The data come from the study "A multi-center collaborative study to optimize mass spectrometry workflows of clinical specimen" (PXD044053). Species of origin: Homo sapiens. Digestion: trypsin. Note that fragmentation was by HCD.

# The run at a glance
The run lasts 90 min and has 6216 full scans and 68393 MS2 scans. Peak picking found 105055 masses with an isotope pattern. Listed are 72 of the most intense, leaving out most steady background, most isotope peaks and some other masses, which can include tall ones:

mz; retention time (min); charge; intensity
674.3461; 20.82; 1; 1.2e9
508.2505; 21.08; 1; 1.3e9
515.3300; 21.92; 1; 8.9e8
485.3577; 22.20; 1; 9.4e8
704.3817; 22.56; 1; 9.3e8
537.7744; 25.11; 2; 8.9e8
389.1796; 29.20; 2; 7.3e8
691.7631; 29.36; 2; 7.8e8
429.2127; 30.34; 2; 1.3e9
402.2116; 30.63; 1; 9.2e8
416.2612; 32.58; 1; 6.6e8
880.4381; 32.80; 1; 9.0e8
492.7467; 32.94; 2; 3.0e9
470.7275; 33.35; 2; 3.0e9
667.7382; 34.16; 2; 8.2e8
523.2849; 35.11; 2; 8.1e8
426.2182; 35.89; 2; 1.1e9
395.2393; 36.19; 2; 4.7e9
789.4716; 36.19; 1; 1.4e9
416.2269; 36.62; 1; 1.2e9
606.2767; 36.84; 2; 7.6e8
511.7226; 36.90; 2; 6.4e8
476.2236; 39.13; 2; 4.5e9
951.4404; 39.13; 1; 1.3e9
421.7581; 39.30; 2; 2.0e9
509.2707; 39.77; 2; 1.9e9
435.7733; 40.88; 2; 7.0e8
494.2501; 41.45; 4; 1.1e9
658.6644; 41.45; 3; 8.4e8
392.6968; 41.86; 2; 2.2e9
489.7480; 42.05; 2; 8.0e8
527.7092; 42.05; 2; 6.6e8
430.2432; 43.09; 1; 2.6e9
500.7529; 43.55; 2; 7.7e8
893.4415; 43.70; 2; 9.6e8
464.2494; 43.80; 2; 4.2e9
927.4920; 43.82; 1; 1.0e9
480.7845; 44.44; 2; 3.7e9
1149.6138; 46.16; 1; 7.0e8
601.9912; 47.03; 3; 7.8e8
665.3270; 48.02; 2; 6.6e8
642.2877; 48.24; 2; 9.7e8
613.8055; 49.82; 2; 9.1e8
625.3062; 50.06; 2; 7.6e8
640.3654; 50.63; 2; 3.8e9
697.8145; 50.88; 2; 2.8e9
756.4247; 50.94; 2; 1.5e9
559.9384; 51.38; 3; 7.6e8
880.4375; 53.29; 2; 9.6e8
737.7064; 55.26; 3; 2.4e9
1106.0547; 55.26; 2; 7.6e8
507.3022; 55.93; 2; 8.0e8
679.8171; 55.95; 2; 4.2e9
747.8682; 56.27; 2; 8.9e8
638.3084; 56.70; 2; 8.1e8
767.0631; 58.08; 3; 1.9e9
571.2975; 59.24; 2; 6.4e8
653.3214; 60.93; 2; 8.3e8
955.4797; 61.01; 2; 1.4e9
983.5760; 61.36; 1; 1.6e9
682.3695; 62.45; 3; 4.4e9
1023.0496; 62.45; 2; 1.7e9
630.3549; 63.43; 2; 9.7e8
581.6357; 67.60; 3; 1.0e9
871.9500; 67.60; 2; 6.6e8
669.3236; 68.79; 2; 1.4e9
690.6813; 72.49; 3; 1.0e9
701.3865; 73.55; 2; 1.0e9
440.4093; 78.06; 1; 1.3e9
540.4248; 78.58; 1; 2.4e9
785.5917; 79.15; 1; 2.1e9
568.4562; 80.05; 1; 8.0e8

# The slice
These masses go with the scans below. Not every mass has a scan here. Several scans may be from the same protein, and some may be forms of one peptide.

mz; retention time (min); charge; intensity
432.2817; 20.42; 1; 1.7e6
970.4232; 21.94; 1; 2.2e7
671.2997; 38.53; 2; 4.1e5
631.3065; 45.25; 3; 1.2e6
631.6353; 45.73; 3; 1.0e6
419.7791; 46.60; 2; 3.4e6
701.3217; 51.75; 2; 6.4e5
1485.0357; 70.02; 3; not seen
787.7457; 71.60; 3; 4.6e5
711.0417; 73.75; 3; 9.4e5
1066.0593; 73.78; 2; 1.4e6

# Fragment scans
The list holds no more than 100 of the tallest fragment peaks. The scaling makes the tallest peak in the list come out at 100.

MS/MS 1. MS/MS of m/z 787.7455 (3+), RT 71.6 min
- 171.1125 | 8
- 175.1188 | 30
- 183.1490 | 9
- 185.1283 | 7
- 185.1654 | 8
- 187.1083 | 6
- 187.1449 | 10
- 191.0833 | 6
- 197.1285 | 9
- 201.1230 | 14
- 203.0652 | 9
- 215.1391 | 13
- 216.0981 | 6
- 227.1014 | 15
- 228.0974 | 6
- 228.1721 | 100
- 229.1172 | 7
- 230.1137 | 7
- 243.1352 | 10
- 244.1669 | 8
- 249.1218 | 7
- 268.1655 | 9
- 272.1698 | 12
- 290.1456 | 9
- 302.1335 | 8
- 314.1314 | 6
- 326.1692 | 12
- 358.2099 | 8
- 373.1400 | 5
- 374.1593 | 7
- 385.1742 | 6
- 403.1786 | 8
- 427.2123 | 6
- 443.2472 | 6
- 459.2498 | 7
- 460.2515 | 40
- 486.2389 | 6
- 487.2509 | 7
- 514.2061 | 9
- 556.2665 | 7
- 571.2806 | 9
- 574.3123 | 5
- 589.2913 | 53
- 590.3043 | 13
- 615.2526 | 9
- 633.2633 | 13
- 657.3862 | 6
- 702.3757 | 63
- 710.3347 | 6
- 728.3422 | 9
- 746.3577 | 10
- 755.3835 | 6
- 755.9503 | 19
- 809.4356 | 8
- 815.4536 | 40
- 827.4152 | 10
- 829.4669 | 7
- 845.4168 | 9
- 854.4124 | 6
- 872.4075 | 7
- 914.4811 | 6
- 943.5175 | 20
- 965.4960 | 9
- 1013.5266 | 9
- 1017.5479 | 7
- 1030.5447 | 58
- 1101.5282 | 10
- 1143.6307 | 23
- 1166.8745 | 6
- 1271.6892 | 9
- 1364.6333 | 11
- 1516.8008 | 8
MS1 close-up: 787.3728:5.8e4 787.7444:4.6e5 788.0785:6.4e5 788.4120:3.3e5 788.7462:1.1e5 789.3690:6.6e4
ID: SDVTETLVSGTQLSQLIEGLDR (secure)
Source protein: Neogenin (NEO1, Q92859)
Identified fragments:
- 175.12: y1
- 290.15: y2
- 460.25: y4
- 589.29: y5
- 702.38: y6
- 815.45: y7
- 943.52: y8
- 1030.54: y9
- 1143.63: y10
- 1271.69: y11
- 1516.80: y14
- 203.07: b2
- 302.13: b3
- 403.18: b4
- 633.26: b6
- 746.36: b7
- 845.42: b8
- 571.28: y5-H2O
- 1013.53: y9-NH3
- 385.17: b4-H2O
- 514.21: b5-H2O
- 615.25: b6-H2O
- 728.34: b7-H2O
- 827.42: b8-H2O
- 171.11: int(GL)
- 187.11: int(VS)
- 187.14: int(TL-CO)
- 197.13: int(TL-H2O)
- 201.12: int(VT)
- 215.14: int(TL)
- 216.10: int(SQ)
- 229.12: int(LD)
- 230.11: int(TQ)
- 243.14: int(IE)
- 443.25: int(ETLV)

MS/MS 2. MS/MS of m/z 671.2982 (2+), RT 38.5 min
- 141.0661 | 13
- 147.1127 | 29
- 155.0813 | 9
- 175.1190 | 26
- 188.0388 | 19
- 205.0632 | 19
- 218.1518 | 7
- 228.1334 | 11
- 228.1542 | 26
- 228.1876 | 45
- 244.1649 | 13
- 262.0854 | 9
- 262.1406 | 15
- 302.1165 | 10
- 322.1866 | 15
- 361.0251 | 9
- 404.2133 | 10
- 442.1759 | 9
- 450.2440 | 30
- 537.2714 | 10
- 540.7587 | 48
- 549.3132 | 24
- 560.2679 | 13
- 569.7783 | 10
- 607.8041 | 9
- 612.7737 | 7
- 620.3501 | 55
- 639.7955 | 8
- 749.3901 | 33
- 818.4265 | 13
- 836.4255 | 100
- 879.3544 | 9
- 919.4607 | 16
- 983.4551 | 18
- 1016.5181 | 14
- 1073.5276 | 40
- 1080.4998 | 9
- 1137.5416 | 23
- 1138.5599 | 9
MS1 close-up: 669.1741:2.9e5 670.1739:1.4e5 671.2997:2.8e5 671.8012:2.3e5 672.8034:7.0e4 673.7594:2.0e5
ID: GM(ox)GPM(ox)SEAVQFR (secure)
Source protein: Neogenin (NEO1, Q92859)
Identified fragments:
- 175.12: y1
- 322.19: y2
- 450.24: y3
- 549.31: y4
- 620.35: y5
- 749.39: y6
- 836.43: y7
- 983.46: y8
- 1080.50: y9
- 540.76: y9 2+
- 1137.54: y10
- 205.06: b2
- 262.09: b3
- 919.46: y8-CH4SO
- 1016.52: y9-CH4SO
- 1073.53: y10-CH4SO
- 560.27: y10-H2O 2+
- 141.07: b2-CH4SO
- 442.18: b5-CH4SO
- 155.08: int(GP)
- 228.13: int(VQ)
- 302.12: int(M(ox)GP)

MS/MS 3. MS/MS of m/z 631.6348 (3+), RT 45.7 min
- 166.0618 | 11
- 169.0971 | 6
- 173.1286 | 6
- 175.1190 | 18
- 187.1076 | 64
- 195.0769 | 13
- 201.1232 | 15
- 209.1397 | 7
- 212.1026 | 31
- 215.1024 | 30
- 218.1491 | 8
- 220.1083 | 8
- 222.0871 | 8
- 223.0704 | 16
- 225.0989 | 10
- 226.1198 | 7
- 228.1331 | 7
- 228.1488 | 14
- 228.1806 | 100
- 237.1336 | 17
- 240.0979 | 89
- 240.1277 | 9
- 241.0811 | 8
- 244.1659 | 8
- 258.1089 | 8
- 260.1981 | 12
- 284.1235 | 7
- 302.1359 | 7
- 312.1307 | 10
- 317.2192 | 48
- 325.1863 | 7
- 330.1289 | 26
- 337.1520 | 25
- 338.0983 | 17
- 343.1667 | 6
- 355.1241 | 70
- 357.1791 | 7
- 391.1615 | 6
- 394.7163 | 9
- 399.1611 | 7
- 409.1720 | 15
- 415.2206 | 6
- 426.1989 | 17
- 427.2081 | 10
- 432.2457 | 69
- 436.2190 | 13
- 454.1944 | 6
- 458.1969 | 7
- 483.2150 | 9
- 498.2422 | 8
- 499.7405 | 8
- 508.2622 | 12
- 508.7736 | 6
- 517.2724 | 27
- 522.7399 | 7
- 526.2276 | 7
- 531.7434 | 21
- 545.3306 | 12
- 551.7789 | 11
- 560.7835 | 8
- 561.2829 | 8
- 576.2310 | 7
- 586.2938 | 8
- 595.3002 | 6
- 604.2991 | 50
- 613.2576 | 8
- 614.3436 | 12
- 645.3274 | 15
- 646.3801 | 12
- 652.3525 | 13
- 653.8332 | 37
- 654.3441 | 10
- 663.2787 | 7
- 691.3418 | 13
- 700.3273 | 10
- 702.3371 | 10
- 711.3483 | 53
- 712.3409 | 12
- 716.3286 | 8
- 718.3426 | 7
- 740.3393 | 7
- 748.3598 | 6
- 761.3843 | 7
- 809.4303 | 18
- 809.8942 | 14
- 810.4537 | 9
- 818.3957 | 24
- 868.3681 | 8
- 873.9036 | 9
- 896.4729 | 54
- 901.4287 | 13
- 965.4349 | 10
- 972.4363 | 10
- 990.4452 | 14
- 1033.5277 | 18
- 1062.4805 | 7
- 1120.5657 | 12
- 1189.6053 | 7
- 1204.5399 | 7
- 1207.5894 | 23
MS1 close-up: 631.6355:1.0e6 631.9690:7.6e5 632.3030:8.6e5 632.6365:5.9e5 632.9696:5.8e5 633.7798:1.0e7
ID: EQDVDVSSHSYTIN(deam)GLK (secure)
Source protein: Neogenin (NEO1, Q92859)
Identified fragments:
- 260.20: y2
- 317.22: y3
- 432.25: y4
- 545.33: y5
- 646.38: y6
- 809.43: y7
- 896.47: y8
- 1033.53: y9
- 517.27: y9 2+
- 1120.57: y10
- 560.78: y10 2+
- 1207.59: y11
- 604.30: y11 2+
- 653.83: y12 2+
- 711.35: y13 2+
- 818.40: y15 2+
- 258.11: b2
- 873.90: b16 2+
- 415.22: y4-NH3
- 508.26: y9-H2O 2+
- 551.78: y10-H2O 2+
- 1189.61: y11-H2O
- 595.30: y11-H2O 2+
- 645.33: y12-NH3 2+
- 702.34: y13-H2O 2+
- 809.89: y15-NH3 2+
- 240.10: b2-H2O
- 241.08: b2-NH3
- 355.12: b3-H2O
- 454.19: b4-H2O
- 169.10: int(VS-H2O)
- 187.11: int(VS)
- 215.10: int(DV)
- 225.10: int(SH)
- 284.12: int(DVS-H2O)
- 302.14: int(DVS)
- 312.13: int(SSH)
- 330.13: int(DVD)
- 399.16: int(SSHS)
- 561.28: y10 2+ isotope

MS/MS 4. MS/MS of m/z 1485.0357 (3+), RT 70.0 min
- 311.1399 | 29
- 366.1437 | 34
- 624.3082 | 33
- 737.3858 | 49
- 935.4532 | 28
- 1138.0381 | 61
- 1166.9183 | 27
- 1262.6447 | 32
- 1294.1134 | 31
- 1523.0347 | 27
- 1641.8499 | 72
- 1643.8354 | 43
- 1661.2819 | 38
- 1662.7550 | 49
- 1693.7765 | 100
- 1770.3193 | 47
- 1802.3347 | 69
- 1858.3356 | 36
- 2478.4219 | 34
ID: YFLAELLSEPN(deam)QTENDALEPEDLSQAAEQDEM(ox)RLELQR selected as M+1 (outside chance) / YFLAELLSEPNQTENDALEPEDLSQAAEQDEM(ox)RLELQ(deam)R selected as M+1 (outside chance) / YFLAELLSEPNQTENDALEPEDLSQAAEQ(deam)DEM(ox)RLELQR selected as M+1 (outside chance) / YFLAELLSEPNQTEN(deam)DALEPEDLSQAAEQDEM(ox)RLELQR selected as M+1 (outside chance)
Source protein: Somatostatin (SST, P61278), if the peptide is right
Identified fragments, taking the likeliest candidate:
- 1294.11: y22 2+
- 1693.78: y29 2+
- 1858.34: y32 2+
- 311.14: b2
- 624.31: b5
- 737.39: b6

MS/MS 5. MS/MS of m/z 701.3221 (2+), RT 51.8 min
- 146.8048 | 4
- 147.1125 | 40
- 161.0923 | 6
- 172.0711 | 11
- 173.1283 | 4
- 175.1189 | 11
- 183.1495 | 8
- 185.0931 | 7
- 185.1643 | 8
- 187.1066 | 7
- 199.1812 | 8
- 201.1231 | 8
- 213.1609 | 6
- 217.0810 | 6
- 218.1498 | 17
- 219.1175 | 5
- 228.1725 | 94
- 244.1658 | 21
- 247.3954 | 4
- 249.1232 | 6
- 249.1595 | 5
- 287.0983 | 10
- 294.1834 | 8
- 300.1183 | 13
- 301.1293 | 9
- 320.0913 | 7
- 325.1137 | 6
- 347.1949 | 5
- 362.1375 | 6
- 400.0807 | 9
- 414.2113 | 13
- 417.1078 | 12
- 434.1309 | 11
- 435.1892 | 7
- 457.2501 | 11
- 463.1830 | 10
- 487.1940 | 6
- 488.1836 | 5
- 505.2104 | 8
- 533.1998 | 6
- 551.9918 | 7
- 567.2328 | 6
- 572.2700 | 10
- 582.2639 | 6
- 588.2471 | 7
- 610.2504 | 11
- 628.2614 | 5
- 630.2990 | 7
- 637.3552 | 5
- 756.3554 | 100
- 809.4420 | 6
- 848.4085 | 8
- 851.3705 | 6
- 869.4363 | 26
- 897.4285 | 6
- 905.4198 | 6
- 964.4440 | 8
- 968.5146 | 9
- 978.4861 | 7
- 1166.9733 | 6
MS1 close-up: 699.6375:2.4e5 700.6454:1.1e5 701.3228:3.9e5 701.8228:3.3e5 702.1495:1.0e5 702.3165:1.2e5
ID: NGDM(ox)VIPSDYFK (secure)
Source protein: Neogenin (NEO1, Q92859)
Identified fragments:
- 147.11: y1
- 294.18: y2
- 457.25: y3
- 572.27: y4
- 756.36: y6
- 869.44: y7
- 968.51: y8
- 172.07: b2
- 287.10: b3
- 434.13: b4
- 533.20: b5
- 417.11: b4-NH3
- 300.12: int(PSD)
- 320.09: int(GDM(ox))
- 362.14: int(DM(ox)V)
- 463.18: int(PSDY)
- 610.25: int(PSDYF)

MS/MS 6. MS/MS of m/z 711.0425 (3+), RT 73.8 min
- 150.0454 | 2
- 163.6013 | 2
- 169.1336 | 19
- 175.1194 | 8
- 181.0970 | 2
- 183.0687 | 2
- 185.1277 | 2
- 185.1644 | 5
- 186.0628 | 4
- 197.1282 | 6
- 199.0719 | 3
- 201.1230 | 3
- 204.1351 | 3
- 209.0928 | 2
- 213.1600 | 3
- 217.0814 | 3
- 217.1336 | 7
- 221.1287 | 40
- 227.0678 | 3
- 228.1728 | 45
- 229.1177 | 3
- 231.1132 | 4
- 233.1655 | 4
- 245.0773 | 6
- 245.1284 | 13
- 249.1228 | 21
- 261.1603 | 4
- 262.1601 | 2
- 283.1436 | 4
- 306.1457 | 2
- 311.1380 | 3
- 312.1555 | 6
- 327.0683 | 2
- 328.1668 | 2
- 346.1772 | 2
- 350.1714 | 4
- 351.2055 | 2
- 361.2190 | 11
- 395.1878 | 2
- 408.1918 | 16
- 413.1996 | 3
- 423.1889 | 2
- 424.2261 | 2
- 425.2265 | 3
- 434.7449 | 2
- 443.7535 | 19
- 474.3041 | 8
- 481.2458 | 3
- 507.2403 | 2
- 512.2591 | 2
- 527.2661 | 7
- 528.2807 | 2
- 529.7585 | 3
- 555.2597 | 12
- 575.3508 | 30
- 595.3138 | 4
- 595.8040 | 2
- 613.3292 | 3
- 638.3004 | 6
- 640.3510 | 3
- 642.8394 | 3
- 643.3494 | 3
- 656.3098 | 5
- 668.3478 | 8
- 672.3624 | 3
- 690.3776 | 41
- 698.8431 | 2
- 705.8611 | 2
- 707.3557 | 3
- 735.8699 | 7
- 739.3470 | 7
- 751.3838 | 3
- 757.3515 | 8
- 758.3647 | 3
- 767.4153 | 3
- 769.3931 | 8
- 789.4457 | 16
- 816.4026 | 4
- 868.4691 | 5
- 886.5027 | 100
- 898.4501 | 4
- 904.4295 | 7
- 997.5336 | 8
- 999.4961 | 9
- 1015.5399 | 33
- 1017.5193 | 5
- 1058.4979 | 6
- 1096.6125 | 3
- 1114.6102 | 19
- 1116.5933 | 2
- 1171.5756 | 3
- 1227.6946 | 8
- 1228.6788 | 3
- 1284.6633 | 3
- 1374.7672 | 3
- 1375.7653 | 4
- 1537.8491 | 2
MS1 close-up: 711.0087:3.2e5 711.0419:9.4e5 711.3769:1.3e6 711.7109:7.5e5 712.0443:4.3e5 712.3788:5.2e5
ID: TFTPFYFLVEPVDTLSVR (secure)
Source protein: Neogenin (NEO1, Q92859)
Identified fragments:
- 175.12: y1
- 361.22: y3
- 474.30: y4
- 575.35: y5
- 690.38: y6
- 789.45: y7
- 886.50: y8
- 443.75: y8 2+
- 1015.54: y9
- 1114.61: y10
- 1227.69: y11
- 1374.77: y12
- 249.12: b2
- 350.17: b3
- 757.35: b6
- 904.43: b7
- 1017.52: b8
- 672.36: y6-H2O
- 434.74: y8-H2O 2+
- 997.53: y9-H2O
- 1096.61: y10-H2O
- 231.11: b2-H2O
- 739.35: b6-H2O
- 999.50: b8-H2O
- 221.13: a2
- 169.13: int(PV-CO)
- 185.16: int(LV-CO)
- 197.13: int(PV)
- 199.07: int(DT-H2O)
- 201.12: int(LS)
- 213.16: int(LV)
- 217.08: int(DT)
- 217.13: int(PF-CO)
- 229.12: int(VE)
- 233.17: int(FL-CO)
- 245.13: int(PF)
- 261.16: int(FL)
- 283.14: int(FY-CO)
- 311.14: int(FY)
- 312.16: int(PVD)
- 328.17: int(FTP-H2O)
- 346.18: int(FTP)
- 408.19: int(PFY)
- 424.23: int(YFL)
- 555.26: int(PFYF)
- 668.35: int(PFYFL)
- 767.42: int(PFYFLV)
- 1375.77: y12 isotope

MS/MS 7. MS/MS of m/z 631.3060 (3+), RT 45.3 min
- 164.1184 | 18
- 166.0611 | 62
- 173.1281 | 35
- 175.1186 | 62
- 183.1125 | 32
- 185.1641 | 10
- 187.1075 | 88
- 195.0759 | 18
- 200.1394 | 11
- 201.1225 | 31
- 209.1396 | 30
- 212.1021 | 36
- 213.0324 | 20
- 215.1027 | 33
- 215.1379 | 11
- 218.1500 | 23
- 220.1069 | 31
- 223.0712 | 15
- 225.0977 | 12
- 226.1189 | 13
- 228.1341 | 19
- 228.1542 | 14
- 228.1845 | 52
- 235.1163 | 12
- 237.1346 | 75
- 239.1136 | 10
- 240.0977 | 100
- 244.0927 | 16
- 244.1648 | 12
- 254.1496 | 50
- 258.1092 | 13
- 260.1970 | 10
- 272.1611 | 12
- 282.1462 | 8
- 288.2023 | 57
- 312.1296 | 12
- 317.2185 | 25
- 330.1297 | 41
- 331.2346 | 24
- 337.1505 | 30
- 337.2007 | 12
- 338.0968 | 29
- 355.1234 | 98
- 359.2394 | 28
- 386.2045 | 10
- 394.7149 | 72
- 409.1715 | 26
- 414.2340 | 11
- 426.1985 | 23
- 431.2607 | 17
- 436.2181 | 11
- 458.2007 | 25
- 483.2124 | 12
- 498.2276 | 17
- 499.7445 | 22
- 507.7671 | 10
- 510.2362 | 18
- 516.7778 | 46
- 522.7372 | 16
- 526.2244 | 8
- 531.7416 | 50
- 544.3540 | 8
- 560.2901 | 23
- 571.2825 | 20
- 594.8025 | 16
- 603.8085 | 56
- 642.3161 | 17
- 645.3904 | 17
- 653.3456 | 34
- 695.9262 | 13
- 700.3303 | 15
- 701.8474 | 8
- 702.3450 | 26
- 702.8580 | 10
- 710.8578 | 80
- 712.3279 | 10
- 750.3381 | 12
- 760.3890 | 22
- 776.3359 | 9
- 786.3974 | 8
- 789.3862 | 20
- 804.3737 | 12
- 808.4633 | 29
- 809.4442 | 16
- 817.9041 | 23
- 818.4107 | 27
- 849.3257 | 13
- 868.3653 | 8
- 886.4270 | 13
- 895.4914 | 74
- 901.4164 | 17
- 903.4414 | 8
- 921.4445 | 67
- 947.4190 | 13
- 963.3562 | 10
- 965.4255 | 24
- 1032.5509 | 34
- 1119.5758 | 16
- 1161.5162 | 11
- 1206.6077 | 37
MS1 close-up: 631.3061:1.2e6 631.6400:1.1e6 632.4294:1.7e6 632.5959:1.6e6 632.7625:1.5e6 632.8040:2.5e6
Relative to scan 3, this peptide measures about 0.99 Da lighter. Shared peaks include that scan's b2, y2 and y3. Shifted by that mass: that scan's y4 to 431.26, y5 to 544.35, y6 to 645.39, y8 to 895.49, y9 to 1032.55.
ID: EQDVDVSSHSYTINGLK (secure)
Source protein: Neogenin (NEO1, Q92859)
Identified fragments:
- 260.20: y2
- 317.22: y3
- 431.26: y4
- 544.35: y5
- 645.39: y6
- 808.46: y7
- 895.49: y8
- 1032.55: y9
- 516.78: y9 2+
- 1119.58: y10
- 560.29: y10 2+
- 1206.61: y11
- 603.81: y11 2+
- 653.35: y12 2+
- 710.86: y13 2+
- 760.39: y14 2+
- 817.90: y15 2+
- 258.11: b2
- 414.23: y4-NH3
- 507.77: y9-H2O 2+
- 594.80: y11-H2O 2+
- 701.85: y13-H2O 2+
- 702.35: y13-NH3 2+
- 240.10: b2-H2O
- 355.12: b3-H2O
- 312.13: int(SSH)
- 330.13: int(DVD)
- 386.20: int(TING)
- 818.41: y15 2+ isotope

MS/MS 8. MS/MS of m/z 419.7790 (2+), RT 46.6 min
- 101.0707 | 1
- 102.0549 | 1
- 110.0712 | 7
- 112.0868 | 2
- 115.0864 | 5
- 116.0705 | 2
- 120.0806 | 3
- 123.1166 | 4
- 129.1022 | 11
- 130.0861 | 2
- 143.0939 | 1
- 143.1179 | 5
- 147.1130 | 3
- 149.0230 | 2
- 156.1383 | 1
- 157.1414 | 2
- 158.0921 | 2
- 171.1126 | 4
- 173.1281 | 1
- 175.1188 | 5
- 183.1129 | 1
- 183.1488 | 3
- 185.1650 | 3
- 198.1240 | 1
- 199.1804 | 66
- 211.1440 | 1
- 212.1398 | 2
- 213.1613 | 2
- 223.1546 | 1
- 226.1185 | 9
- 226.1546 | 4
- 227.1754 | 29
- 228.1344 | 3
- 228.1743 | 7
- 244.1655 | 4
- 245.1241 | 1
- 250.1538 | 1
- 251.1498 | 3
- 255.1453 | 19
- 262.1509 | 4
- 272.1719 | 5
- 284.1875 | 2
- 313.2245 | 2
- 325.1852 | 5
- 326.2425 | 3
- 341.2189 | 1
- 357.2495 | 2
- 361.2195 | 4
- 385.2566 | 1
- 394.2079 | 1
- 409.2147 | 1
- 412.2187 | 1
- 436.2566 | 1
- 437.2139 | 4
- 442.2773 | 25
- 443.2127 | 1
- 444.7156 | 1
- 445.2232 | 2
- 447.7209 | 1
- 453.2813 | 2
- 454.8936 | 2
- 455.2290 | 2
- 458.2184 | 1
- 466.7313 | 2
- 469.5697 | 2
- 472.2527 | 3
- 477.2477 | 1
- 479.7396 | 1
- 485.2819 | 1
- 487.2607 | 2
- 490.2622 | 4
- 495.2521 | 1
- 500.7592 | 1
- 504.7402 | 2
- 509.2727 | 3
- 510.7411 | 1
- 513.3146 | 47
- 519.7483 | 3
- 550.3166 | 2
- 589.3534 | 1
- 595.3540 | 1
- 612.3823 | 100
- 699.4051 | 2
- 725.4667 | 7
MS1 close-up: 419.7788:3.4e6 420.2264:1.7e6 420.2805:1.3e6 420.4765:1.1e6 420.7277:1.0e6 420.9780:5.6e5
ID: LIVAGLPR (secure)
Source protein: Neogenin (NEO1, Q92859)
Identified fragments:
- 175.12: y1
- 272.17: y2
- 385.26: y3
- 442.28: y4
- 513.31: y5
- 612.38: y6
- 725.47: y7
- 227.18: b2
- 326.24: b3
- 158.09: y1-NH3
- 255.15: y2-NH3
- 595.35: y6-NH3
- 199.18: a2
- 143.12: int(VA-CO)
- 171.11: int(VA)
- 183.15: int(LP-CO)
- 185.17: int(IV-CO)
- 211.14: int(LP)
- 213.16: int(IV)
- 228.13: int(VAG)
- 341.22: int(IVAG)
- 112.09: Imm-R-NH3

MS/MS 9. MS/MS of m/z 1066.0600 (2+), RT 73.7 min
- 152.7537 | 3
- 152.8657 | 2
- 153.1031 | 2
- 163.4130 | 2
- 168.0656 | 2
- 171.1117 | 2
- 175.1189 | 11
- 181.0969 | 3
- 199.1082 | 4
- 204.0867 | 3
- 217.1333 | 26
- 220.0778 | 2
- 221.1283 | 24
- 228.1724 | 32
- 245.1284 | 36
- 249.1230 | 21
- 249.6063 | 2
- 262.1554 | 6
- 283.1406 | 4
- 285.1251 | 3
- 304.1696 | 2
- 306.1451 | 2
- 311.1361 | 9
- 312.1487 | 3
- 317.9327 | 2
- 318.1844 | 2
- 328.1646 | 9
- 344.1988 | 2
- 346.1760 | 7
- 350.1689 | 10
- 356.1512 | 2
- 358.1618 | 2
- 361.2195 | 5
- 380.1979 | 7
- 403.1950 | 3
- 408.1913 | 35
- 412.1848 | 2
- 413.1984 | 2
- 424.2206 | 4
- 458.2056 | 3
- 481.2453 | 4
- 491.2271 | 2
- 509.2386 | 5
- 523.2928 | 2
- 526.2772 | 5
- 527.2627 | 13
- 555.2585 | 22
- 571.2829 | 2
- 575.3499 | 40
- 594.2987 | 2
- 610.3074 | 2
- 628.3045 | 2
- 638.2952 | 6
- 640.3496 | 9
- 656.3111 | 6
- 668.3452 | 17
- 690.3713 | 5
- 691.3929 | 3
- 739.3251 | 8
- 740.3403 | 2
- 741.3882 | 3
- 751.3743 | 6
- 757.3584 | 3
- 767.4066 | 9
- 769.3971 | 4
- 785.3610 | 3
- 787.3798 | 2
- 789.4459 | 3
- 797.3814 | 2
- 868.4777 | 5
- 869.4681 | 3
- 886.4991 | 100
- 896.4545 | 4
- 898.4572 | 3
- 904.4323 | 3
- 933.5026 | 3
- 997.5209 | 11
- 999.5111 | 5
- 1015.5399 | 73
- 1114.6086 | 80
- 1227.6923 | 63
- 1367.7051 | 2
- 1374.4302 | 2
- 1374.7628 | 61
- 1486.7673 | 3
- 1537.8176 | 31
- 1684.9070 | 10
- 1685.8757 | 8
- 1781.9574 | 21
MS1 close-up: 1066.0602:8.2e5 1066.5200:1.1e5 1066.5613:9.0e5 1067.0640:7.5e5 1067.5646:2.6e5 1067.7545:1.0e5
Same neutral mass as scan 6, in a different charge state and at about the same time. Recurring here: scan 6's y5, y6, y7, y8, y9, y10, y11 and y12.
ID: TFTPFYFLVEPVDTLSVR (secure)
Source protein: Neogenin (NEO1, Q92859)
Identified fragments:
- 175.12: y1
- 361.22: y3
- 575.35: y5
- 690.37: y6
- 789.45: y7
- 886.50: y8
- 1015.54: y9
- 1114.61: y10
- 1227.69: y11
- 1374.76: y12
- 1537.82: y13
- 1684.91: y14
- 1781.96: y15
- 249.12: b2
- 350.17: b3
- 594.30: b5
- 757.36: b6
- 904.43: b7
- 869.47: y8-NH3
- 997.52: y9-H2O
- 221.13: a2
- 171.11: int(TP-CO)
- 181.10: int(TP-H2O)
- 199.11: int(TP)
- 217.13: int(PF-CO)
- 245.13: int(PF)
- 311.14: int(FY)
- 328.16: int(FTP-H2O)
- 346.18: int(FTP)
- 408.19: int(PFY)
- 424.22: int(YFL)
- 458.21: int(FYF)
- 509.24: int(TPFY)
- 523.29: int(YFLV)
- 555.26: int(PFYF)
- 668.35: int(PFYFL)

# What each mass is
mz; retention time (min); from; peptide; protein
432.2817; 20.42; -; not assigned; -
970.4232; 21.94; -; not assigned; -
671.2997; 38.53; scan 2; GM(ox)GPM(ox)SEAVQFR; NEO1
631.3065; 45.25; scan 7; EQDVDVSSHSYTINGLK; NEO1
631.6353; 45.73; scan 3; EQDVDVSSHSYTIN(deam)GLK; NEO1
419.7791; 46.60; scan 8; LIVAGLPR; NEO1
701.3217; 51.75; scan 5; NGDM(ox)VIPSDYFK; NEO1
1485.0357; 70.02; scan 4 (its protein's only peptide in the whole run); YFLAELLSEPN(deam)QTENDALEPEDLSQAAEQDEM(ox)RLELQR selected as M+1 (only a guess); SST, if the peptide is right (rests on one peptide)
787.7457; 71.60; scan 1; SDVTETLVSGTQLSQLIEGLDR; NEO1
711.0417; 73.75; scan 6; TFTPFYFLVEPVDTLSVR; NEO1
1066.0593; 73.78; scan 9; TFTPFYFLVEPVDTLSVR; NEO1

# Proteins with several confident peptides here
- Scans 1, 2, 3, 5, 6, 7, 8 and 9: 6 peptides of Neogenin (NEO1, Q92859). These scans cover residues 49-66, 146-153, 377-388, 584-600, 680-701 and 1039-1050 of its 1461 residues.